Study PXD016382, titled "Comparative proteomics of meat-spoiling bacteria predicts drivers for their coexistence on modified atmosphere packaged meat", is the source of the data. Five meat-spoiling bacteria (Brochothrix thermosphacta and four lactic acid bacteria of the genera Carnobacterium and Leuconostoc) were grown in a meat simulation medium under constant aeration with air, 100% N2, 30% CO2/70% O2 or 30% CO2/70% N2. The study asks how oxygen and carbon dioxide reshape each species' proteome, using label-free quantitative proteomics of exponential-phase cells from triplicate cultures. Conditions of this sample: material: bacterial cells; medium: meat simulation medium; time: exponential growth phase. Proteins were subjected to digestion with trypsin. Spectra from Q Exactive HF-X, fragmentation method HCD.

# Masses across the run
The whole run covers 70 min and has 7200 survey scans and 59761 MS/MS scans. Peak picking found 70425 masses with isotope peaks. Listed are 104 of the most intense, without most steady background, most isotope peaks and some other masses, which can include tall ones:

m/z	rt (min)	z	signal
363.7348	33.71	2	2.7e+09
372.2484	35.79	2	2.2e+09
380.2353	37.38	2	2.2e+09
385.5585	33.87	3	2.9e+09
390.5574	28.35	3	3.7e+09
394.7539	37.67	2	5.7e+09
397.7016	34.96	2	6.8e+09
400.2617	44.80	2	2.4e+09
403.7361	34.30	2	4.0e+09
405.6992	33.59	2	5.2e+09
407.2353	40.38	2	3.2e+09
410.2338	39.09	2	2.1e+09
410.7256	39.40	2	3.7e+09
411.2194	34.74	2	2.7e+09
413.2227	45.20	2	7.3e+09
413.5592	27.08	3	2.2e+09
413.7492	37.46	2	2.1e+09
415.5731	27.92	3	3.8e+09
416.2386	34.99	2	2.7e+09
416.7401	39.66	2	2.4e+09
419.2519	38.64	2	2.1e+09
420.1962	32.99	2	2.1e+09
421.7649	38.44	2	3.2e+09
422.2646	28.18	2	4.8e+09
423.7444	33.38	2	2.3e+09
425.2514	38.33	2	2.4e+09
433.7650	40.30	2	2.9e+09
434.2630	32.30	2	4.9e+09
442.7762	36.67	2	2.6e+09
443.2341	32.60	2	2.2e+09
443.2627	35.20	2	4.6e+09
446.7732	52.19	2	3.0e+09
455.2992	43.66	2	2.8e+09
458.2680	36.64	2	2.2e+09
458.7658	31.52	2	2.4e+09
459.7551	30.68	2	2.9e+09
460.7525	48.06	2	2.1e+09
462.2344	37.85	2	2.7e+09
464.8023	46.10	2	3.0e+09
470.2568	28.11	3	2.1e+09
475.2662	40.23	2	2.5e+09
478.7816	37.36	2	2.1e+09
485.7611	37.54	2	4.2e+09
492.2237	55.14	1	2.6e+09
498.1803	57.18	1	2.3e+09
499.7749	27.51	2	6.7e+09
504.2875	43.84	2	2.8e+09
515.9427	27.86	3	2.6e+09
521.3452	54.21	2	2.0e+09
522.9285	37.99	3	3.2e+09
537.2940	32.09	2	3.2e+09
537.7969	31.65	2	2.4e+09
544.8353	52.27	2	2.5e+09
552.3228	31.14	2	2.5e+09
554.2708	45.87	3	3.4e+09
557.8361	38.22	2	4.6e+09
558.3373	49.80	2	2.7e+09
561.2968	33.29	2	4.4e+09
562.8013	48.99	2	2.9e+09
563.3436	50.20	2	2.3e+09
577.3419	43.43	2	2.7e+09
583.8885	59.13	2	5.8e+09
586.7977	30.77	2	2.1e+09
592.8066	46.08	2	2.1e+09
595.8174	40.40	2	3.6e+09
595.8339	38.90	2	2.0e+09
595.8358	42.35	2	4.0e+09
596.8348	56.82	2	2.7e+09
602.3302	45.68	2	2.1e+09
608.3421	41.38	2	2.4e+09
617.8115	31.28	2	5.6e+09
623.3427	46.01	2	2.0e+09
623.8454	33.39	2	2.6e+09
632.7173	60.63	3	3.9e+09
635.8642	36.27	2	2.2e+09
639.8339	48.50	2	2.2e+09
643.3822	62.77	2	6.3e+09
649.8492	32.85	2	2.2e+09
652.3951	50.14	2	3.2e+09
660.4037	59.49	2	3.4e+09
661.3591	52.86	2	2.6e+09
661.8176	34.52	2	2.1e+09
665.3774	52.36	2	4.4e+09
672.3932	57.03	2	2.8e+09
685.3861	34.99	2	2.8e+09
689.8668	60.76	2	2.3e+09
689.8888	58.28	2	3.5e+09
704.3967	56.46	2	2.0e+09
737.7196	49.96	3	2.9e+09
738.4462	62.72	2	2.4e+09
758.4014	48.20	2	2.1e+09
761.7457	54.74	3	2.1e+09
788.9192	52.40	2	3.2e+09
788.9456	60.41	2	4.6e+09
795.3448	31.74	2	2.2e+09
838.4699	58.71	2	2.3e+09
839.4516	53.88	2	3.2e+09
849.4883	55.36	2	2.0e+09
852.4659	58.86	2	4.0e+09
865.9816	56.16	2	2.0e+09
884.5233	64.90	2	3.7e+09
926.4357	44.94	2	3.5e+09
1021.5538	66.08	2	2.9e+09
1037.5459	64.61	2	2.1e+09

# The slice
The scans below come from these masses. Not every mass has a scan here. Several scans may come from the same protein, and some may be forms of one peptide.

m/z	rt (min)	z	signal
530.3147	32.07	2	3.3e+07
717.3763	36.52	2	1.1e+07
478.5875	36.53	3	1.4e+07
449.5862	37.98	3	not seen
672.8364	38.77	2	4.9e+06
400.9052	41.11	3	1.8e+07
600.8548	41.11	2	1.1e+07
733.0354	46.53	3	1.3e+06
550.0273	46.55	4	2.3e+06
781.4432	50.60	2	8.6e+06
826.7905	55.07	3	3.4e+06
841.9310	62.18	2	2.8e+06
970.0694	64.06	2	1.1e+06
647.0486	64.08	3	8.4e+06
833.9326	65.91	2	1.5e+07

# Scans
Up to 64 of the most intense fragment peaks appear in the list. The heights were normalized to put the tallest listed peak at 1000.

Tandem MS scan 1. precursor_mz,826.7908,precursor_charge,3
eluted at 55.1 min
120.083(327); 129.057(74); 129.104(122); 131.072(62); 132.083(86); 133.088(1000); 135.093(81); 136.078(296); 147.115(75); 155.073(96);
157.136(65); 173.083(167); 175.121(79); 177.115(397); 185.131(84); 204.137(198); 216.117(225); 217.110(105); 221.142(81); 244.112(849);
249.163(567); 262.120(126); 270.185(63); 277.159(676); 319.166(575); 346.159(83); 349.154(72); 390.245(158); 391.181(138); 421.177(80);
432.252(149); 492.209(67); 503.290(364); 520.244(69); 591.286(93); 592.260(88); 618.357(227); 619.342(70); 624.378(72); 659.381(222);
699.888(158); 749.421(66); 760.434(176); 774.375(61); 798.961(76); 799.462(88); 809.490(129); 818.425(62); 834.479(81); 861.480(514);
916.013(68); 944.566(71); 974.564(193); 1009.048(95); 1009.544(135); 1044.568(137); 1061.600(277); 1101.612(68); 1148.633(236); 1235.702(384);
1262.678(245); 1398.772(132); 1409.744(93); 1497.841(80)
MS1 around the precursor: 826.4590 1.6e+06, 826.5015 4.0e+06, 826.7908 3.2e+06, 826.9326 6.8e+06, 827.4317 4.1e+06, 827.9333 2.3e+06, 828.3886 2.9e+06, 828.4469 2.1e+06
Proposed sequence: LYIAGEYAVVYPGHSAILTAVNR via the M+1 peak 99%
From: phosphomevalonate kinase (PmvaK, A0A1D2KFS0)
Interpreted peaks: 175.121 y1 +R, 944.566 y9, 1235.702 y12 +PGH, 618.357 y12++, 1398.772 y13 +Y, 699.888 y13++, 1497.841 y14 +V, 749.421 y14++, 798.961 y15++ +V, 834.479 y16++ +A, 916.013 y17++ +Y, 1009.048 y19++ +GE, 1044.568 y20++ +A, 277.159 b2 +LY, 390.245 b3 +I, 249.163 a2, 270.185 int. AVV, 421.177 int. AGEY, 136.078 imm(Y), 799.462 y15++ M+1, 1009.544 y19++ M+1

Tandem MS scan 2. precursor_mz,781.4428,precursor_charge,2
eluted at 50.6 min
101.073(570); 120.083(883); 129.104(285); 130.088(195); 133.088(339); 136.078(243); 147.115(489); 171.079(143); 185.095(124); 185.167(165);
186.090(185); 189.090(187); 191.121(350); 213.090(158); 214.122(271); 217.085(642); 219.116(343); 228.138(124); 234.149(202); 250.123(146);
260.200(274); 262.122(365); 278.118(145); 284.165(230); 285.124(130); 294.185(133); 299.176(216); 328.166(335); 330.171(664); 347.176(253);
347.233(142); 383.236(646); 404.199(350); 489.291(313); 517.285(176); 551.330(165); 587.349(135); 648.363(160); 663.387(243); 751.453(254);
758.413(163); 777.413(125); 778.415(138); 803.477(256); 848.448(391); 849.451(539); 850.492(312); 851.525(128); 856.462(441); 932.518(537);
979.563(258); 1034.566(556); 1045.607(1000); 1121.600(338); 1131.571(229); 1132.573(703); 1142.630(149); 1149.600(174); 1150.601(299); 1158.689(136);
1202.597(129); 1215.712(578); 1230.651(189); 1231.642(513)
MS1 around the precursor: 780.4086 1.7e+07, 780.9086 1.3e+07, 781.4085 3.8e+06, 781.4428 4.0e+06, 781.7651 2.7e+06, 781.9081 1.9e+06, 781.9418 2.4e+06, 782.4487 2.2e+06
Proposed sequence: FAQGIIENNTTLLK 99%
From: phosphomevalonate kinase (PmvaK, A0A1D2KFS0)
Interpreted peaks: 147.115 y1 +K, 260.200 y2 +L, 803.477 y7, 932.518 y8 +E, 1045.607 y9 +I, 1158.689 y10 +I, 1215.712 y11 +G, 219.116 b2 +FA, 347.176 b3 +Q, 404.199 b4 +G, 517.285 b5 +I, 129.104 y1-H2O, 130.088 y1-NH3, 663.387 y12-H2O++, 191.121 a2, 489.291 a5, 299.176 int. QGI, 101.073 imm(Q), 120.083 imm(F)

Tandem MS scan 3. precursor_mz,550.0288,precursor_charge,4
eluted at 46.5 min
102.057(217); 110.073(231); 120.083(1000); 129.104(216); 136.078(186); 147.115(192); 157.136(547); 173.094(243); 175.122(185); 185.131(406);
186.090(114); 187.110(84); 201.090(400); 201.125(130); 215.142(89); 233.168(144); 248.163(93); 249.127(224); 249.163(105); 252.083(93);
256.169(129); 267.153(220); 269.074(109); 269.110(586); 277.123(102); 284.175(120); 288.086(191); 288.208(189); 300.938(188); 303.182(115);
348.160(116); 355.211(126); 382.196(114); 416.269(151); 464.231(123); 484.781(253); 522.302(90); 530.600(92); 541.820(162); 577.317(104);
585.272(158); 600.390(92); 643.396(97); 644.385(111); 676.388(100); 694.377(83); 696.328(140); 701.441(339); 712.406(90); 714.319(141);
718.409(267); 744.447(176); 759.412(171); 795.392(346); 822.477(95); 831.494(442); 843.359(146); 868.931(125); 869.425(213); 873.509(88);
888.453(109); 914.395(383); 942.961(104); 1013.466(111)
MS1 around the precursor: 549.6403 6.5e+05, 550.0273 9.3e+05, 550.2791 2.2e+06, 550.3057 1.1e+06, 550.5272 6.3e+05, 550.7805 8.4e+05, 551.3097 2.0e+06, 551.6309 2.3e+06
Proposed sequence: IAEFFPTHQLVAEEDDAHK 99%
From: Inositol monophosphatase (CNY62_02310, A0A1D2K4R8)
Interpreted peaks: 147.115 y1 +K, 284.175 y2 +H, 355.211 y3 +A, 585.272 y5 +DD, 714.319 y6 +E, 843.359 y7 +E, 914.395 y8 +A, 1013.466 y9 +V, 795.392 y14++, 530.600 y14+++, 868.931 y15++ +F, 185.131 b2 +IA, 129.104 y1-H2O, 267.153 y2-NH3, 157.136 a2, 348.160 int. AEF, 464.231 int. PTHQ, 577.317 int. PTHQL, 676.388 int. PTHQLV, 102.057 imm(E), 110.073 imm(H), 120.083 imm(F), 869.425 y15++ M+1

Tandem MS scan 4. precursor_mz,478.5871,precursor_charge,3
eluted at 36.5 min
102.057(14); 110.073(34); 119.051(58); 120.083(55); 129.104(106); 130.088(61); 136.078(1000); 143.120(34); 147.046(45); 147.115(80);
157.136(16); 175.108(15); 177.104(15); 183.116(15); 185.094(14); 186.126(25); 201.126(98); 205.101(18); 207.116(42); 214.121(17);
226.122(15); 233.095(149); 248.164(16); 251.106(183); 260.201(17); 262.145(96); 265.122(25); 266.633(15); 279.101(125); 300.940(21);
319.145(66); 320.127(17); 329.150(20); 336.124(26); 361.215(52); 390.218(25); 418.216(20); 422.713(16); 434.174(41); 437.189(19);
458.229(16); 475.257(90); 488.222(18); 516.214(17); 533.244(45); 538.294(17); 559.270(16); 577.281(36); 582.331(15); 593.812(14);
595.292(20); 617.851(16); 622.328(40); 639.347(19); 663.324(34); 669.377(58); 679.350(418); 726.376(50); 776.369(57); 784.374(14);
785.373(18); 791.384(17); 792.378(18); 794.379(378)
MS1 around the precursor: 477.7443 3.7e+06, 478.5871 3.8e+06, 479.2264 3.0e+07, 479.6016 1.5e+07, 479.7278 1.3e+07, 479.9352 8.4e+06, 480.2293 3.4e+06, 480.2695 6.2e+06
Proposed sequence: EVHQTLSTDYIK 99%
From: Inositol monophosphatase (CNY62_02310, A0A1D2K4R8)
Interpreted peaks: 147.115 y1 +K, 260.201 y2 +I, 538.294 y4 +DY, 639.347 y5 +T, 726.376 y6 +S, 595.292 b5, 129.104 y1-H2O, 130.088 y1-NH3, 577.281 b5-H2O, 102.057 a1, 201.126 a2, 110.073 imm(H), 136.078 imm(Y)
Further peaks fit a co-eluting peptide: YDGFNVDK, charge 2, m/z 479.23; its peaks: 262.145 y2, 279.101 b2, 336.124 b3, 361.215 y3, 475.257 y4, 622.328 y5, 679.350 y6, 794.379 y7

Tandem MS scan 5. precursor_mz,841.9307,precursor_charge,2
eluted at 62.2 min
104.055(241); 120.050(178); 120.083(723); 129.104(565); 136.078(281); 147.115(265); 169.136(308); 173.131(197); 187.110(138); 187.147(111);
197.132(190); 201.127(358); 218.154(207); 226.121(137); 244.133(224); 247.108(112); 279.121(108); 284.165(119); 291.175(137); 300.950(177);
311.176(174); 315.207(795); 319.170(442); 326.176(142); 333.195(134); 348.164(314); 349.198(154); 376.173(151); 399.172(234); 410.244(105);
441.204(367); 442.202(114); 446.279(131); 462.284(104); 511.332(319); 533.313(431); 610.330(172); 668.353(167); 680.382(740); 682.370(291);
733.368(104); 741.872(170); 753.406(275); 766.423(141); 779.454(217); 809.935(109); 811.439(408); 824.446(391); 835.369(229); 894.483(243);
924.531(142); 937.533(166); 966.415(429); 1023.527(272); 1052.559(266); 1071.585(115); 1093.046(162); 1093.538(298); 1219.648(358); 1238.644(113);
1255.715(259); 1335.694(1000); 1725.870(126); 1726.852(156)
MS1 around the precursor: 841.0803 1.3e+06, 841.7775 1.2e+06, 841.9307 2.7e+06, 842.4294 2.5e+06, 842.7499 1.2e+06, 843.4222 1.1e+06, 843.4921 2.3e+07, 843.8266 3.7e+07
Proposed sequence: SLM[Oxidation]PWDIAAGYIMAK 99%
From: Inositol monophosphatase (CNY62_02310, A0A1D2K4R8)
Interpreted peaks: 147.115 y1 +K, 218.154 y2 +A, 349.198 y3 +M, 462.284 y4 +I, 682.370 y6 +GY, 753.406 y7 +A, 824.446 y8 +A, 937.533 y9 +I, 1052.559 y10 +D, 1238.644 y11 +W, 1335.694 y12 +P, 668.353 y12++, 741.872 y13++ +M[Oxidation], 201.127 b2 +SL, 348.164 b3 +M[Oxidation], 129.104 y1-H2O, 284.165 b3-CH4SO, 173.131 a2, 809.935 precursor-CH4SO++, 399.172 int. PWD, 104.055 imm(M), 136.078 imm(Y)

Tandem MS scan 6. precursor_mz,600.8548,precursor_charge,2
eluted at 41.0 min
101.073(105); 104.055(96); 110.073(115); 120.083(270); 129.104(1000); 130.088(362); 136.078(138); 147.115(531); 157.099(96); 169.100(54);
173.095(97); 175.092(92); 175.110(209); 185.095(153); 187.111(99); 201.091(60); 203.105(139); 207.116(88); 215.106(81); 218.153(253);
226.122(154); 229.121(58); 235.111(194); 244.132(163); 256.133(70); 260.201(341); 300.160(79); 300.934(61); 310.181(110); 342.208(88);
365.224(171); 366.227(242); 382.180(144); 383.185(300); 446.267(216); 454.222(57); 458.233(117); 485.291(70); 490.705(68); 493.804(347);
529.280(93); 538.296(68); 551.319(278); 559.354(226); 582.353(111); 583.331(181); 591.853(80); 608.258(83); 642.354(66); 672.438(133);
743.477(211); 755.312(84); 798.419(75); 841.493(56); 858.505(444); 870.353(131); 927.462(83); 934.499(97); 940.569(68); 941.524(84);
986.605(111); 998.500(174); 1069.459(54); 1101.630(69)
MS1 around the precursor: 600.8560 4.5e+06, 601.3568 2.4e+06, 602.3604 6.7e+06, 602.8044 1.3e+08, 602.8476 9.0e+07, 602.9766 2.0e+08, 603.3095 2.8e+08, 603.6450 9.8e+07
Proposed sequence: VDKDAIIGEIK 99%
From: Class A sortase (CNY62_08550, A0A1D2LW14)
Interpreted peaks: 147.115 y1 +K, 260.201 y2 +I, 446.267 y4 +GE, 559.354 y5 +I, 672.438 y6 +I, 743.477 y7 +A, 858.505 y8 +D, 986.605 y9 +K, 493.804 y9++, 1101.630 y10 +D, 551.319 y10++, 215.106 b2 +VD, 458.233 b4 +KD, 642.354 b6 +AI, 129.104 y1-H2O, 130.088 y1-NH3, 485.291 y9-NH3++, 256.133 b5-H2O++, 187.111 a2, 591.853 precursor-H2O++, 300.160 int. DAI
Further peaks fit a co-eluting peptide: TTAEM[Oxidation]IDLYK, charge 2, m/z 600.80; its peaks: 203.105 b2, 310.181 y2, 538.296 y4, 798.419 y6, 927.462 y7, 998.500 y8

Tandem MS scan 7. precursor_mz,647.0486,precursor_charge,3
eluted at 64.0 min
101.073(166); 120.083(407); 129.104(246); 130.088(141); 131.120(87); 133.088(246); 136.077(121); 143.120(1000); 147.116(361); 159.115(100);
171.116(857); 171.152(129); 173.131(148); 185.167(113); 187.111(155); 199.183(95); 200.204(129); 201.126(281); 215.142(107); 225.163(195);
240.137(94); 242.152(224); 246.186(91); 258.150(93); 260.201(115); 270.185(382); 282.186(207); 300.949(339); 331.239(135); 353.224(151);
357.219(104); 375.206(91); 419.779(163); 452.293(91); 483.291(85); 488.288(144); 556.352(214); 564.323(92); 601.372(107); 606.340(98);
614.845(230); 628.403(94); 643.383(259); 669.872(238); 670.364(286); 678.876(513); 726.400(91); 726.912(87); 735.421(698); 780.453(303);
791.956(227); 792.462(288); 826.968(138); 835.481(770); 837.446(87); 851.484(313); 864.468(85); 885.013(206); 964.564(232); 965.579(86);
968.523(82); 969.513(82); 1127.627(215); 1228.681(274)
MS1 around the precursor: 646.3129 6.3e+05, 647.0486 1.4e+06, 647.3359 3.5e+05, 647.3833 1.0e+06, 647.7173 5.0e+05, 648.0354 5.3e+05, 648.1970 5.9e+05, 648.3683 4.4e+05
Proposed sequence: GLVSLIQTYLAHSPQALK 99%
From: phosphomevalonate kinase (PmvaK, A0A1D2KFS0)
Interpreted peaks: 147.116 y1 +K, 260.201 y2 +L, 331.239 y3 +A, 556.352 y5 +PQ, 643.383 y6 +S, 780.453 y7 +H, 851.484 y8 +A, 964.564 y9 +L, 1127.627 y10 +Y, 564.323 y10++, 1228.681 y11 +T, 614.845 y11++, 678.876 y12++ +Q, 735.421 y13++ +I, 791.956 y14++ +L, 835.481 y15++ +S, 885.013 y16++ +V, 171.116 b2 +GL, 270.185 b3 +V, 357.219 b4 +S, 129.104 y1-H2O, 130.088 y1-NH3, 606.340 y11-NH3++, 669.872 y12-H2O++, 670.364 y12-NH3++, 726.400 y13-H2O++, 726.912 y13-NH3++, 826.968 y15-NH3++, 452.293 b5-H2O, 143.120 a2, 159.115 int. VS-CO, 173.131 int. SL-CO, 187.111 int. VS, 201.126 int. SL, 242.152 int. IQ, 101.073 imm(Q), 136.077 imm(Y), 792.462 y14++ M+1

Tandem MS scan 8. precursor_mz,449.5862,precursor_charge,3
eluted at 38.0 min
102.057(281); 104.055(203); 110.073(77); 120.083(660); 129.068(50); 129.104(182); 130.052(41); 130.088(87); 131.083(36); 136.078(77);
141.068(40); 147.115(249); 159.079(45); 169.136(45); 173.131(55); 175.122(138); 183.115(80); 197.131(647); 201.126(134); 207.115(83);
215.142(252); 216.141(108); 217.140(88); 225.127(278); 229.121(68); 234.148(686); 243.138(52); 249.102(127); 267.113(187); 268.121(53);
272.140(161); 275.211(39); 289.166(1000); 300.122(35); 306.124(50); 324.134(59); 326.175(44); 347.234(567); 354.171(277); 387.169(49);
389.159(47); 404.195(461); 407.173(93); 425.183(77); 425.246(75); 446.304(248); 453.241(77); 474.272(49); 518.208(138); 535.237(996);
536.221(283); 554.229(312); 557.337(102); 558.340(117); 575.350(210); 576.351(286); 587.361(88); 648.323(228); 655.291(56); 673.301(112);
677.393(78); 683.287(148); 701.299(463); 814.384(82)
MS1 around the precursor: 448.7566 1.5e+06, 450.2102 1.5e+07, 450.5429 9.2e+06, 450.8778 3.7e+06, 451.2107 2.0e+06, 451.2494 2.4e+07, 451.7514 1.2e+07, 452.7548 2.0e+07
Proposed sequence: TGPSDLVTSVDKK 90%
From: Inositol monophosphatase (CNY62_02310, A0A1D2K4R8)
Interpreted peaks: 147.115 y1 +K, 275.211 y2 +K, 677.393 y6, 159.079 b2 +TG, 130.088 y1-NH3, 141.068 b2-H2O, 131.083 a2

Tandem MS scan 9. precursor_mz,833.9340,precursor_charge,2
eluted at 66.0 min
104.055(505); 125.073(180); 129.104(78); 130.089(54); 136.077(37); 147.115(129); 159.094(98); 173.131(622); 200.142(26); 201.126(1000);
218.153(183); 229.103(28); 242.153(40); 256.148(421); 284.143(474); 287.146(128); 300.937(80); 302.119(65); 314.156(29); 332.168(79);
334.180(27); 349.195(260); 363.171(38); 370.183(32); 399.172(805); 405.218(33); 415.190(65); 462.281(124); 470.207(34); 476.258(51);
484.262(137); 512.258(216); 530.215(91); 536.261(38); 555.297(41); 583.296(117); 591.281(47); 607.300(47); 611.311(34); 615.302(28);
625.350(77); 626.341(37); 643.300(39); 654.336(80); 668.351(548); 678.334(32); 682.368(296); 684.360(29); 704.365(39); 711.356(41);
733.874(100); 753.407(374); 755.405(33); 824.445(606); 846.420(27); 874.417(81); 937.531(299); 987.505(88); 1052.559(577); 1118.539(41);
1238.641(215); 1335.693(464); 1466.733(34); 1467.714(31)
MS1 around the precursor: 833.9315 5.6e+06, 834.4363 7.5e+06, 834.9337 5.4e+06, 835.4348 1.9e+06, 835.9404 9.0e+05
Compared with scan 5, the neutral mass is about 15.99 Da lighter. Recurring here: that scan's y6, y7, y8, y9, y10, y11, y12 and y12++. Moved by the same mass, divided by the ion's charge: scan 5's b3 to 332.168, y13++ to 733.874.
Proposed sequence: SLMPWDIAAGYIMAK 99%
From: Inositol monophosphatase (CNY62_02310, A0A1D2K4R8)
Interpreted peaks: 147.115 y1 +K, 218.153 y2 +A, 349.195 y3 +M, 462.281 y4 +I, 625.350 y5 +Y, 682.368 y6 +G, 753.407 y7 +A, 824.445 y8 +A, 937.531 y9 +I, 1052.559 y10 +D, 1238.641 y11 +W, 1335.693 y12 +P, 668.351 y12++, 1466.733 y13 +M, 733.874 y13++, 201.126 b2 +SL, 332.168 b3 +M, 615.302 b5 +PW, 129.104 y1-H2O, 130.089 y1-NH3, 200.142 y2-H2O, 611.311 y11-NH3++, 314.156 b3-H2O, 173.131 a2, 229.103 int. MP, 256.148 int. PW-CO, 284.143 int. PW, 302.119 int. WD, 334.180 int. GYI, 363.171 int. AAGY, 399.172 int. PWD, 405.218 int. AGYI, 512.258 int. PWDI, 530.215 int. MPWD, 583.296 int. PWDIA, 654.336 int. PWDIAA, 104.055 imm(M), 136.077 imm(Y), 159.094 imm(W)

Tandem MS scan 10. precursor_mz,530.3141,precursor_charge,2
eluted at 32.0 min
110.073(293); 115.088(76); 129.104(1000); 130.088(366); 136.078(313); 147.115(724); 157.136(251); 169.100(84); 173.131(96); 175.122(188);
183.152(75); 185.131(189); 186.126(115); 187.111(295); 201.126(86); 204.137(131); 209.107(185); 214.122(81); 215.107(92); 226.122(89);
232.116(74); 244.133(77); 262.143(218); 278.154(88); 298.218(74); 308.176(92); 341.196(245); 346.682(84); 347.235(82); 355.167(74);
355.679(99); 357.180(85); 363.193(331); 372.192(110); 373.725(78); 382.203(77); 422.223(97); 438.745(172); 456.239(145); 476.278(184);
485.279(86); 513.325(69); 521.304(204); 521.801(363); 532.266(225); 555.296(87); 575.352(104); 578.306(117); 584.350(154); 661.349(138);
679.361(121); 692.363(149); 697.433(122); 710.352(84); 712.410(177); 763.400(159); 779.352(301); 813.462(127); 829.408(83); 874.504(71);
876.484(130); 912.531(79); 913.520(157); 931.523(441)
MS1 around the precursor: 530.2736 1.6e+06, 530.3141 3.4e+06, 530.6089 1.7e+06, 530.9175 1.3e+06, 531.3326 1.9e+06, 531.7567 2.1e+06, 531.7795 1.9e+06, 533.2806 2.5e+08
Proposed sequence: KGADIVITDK 99%
From: Class A sortase (CNY62_08550, A0A1D2LW14)
Interpreted peaks: 147.115 y1 +K, 262.143 y2 +D, 363.193 y3 +T, 476.278 y4 +I, 575.352 y5 +V, 874.504 y8 +ADI, 931.523 y9 +G, 186.126 b2 +KG, 372.192 b4 +AD, 485.279 b5 +I, 584.350 b6 +V, 697.433 b7 +I, 913.520 b9 +TD, 129.104 y1-H2O, 130.088 y1-NH3, 244.133 y2-H2O, 169.100 b2-NH3, 355.167 b4-NH3, 521.304 precursor-H2O++, 521.801 precursor-NH3++, 357.180 int. GADI

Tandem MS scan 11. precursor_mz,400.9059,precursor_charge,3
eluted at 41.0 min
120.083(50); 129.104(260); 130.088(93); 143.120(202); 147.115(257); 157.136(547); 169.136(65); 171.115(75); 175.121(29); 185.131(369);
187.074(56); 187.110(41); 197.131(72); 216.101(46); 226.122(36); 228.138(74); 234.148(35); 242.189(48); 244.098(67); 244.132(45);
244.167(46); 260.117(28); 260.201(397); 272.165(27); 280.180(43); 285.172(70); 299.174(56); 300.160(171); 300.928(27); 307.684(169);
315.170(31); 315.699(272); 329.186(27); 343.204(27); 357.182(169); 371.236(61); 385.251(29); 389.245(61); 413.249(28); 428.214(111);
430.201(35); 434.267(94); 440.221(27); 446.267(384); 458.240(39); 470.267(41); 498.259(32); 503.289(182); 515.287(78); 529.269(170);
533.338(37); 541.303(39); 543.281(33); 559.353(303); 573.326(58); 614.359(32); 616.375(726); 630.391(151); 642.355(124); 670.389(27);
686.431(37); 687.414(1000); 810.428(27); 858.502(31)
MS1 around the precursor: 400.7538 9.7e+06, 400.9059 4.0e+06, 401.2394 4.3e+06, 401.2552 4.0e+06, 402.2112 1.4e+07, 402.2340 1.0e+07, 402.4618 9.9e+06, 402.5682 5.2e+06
Same neutral mass as scan 6, in a different charge state and at about the same time. Recurring here: that scan's b6, y1, y2, y4, y5 and y8.
Proposed sequence: VDKDAIIGEIK 99%
From: Class A sortase (CNY62_08550, A0A1D2LW14)
Interpreted peaks: 147.115 y1 +K, 260.201 y2 +I, 389.245 y3 +E, 446.267 y4 +G, 559.353 y5 +I, 280.180 y5++, 858.502 y8 +DAI, 343.204 b3 +VDK, 529.269 b5 +DA, 642.355 b6 +I, 129.104 y1-H2O, 130.088 y1-NH3, 242.189 y2-H2O, 371.236 y3-H2O, 440.221 b4-H2O, 187.110 a2, 614.359 a6, 300.160 int. DAI, 315.170 int. KDA, 413.249 int. DAII, 430.201 int. DKDA

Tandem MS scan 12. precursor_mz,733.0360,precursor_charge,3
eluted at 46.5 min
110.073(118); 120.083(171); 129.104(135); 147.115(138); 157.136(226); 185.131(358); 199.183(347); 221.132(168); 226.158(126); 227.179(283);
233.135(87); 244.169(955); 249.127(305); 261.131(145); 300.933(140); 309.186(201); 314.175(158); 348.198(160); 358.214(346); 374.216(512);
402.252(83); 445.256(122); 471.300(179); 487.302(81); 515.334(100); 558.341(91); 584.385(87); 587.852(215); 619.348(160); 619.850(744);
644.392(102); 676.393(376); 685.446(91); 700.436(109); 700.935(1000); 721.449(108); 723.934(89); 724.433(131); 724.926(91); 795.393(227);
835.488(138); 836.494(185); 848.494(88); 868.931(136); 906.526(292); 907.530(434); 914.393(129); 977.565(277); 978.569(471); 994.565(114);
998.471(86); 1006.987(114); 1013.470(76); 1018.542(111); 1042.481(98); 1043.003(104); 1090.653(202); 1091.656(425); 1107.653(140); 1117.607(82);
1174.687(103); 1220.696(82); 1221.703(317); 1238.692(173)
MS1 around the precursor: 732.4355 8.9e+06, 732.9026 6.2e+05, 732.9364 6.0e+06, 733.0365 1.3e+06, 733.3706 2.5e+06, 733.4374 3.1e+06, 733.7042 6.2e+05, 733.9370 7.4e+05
The same neutral mass as scan 3, in a different charge state and at about the same time. Recurring here: that scan's b2, y1, y8, y9, y14++ and y15++.
Proposed sequence: IAEFFPTHQLVAEEDDAHK 90%
From: Inositol monophosphatase (CNY62_02310, A0A1D2K4R8)
Interpreted peaks: 147.115 y1 +K, 914.393 y8, 1013.470 y9 +V, 795.393 y14++, 868.931 y15++ +F, 1006.987 y17++ +EF, 185.131 b2 +IA, 314.175 b3 +E, 129.104 y1-H2O, 998.471 y17-NH3++, 157.136 a2, 110.073 imm(H), 120.083 imm(F)

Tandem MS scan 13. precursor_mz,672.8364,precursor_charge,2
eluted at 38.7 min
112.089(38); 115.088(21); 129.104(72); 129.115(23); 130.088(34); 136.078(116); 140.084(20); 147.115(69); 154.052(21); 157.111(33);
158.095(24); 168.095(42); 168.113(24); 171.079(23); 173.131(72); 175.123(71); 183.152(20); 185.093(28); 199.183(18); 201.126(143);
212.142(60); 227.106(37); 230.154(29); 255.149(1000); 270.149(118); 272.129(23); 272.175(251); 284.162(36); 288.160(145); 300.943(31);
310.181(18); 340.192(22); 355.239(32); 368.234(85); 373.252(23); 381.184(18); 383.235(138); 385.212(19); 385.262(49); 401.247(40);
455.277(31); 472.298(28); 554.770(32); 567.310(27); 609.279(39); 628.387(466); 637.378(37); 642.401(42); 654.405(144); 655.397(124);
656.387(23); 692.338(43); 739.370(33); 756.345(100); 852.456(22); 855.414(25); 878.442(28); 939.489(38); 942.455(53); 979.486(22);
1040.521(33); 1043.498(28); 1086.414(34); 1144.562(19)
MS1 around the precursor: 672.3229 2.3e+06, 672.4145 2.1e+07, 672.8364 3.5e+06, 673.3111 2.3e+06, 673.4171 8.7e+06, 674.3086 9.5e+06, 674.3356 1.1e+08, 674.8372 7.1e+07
Proposed sequence: LSTTSVFNNSM[Oxidation]K 90%
From: Class A sortase (CNY62_08550, A0A1D2LW14)
Interpreted peaks: 147.115 y1 +K, 381.184 y3 +SM[Oxidation], 609.279 y5 +NN, 756.345 y6 +F, 855.414 y7 +V, 942.455 y8 +S, 1043.498 y9 +T, 201.126 b2 +LS, 129.104 y1-H2O, 130.088 y1-NH3, 230.154 y2-CH4SO, 284.162 b3-H2O, 385.212 b4-H2O, 173.131 a2

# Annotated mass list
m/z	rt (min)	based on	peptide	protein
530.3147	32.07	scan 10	KGADIVITDK	Class A sortase (A0A1D2LW14)
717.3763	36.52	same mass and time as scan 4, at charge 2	EVHQTLSTDYIK	Inositol monophosphatase (A0A1D2K4R8)
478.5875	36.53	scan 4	EVHQTLSTDYIK	Inositol monophosphatase (A0A1D2K4R8)
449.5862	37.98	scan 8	TGPSDLVTSVDKK	Inositol monophosphatase (A0A1D2K4R8)
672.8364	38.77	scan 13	LSTTSVFNNSM[Oxidation]K	Class A sortase (A0A1D2LW14)
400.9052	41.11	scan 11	VDKDAIIGEIK	Class A sortase (A0A1D2LW14)
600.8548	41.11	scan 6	VDKDAIIGEIK	Class A sortase (A0A1D2LW14)
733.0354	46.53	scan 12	IAEFFPTHQLVAEEDDAHK	Inositol monophosphatase (A0A1D2K4R8)
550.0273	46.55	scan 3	IAEFFPTHQLVAEEDDAHK	Inositol monophosphatase (A0A1D2K4R8)
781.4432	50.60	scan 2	FAQGIIENNTTLLK	PmvaK
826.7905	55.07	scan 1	LYIAGEYAVVYPGHSAILTAVNR via the M+1 peak	PmvaK
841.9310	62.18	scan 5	SLM[Oxidation]PWDIAAGYIMAK	Inositol monophosphatase (A0A1D2K4R8)
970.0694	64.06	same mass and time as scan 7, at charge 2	GLVSLIQTYLAHSPQALK	PmvaK
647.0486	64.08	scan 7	GLVSLIQTYLAHSPQALK	PmvaK
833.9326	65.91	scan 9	SLMPWDIAAGYIMAK	Inositol monophosphatase (A0A1D2K4R8)

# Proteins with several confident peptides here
- Scans 1, 2 and 7: 3 peptides of phosphomevalonate kinase (PmvaK, A0A1D2KFS0). These scans cover residues 12-34, 225-242 and 255-268 of its 358 residues.
- Scans 3, 4, 5, 8, 9 and 12: 4 peptides of Inositol monophosphatase (CNY62_02310, A0A1D2K4R8). These scans cover residues 36-48, 57-75, 206-220 and 248-259 of its 264 residues.
- Scans 6, 10, 11 and 13: 3 peptides of Class A sortase (CNY62_08550, A0A1D2LW14). These scans cover residues 72-94 and 153-162 of its 220 residues.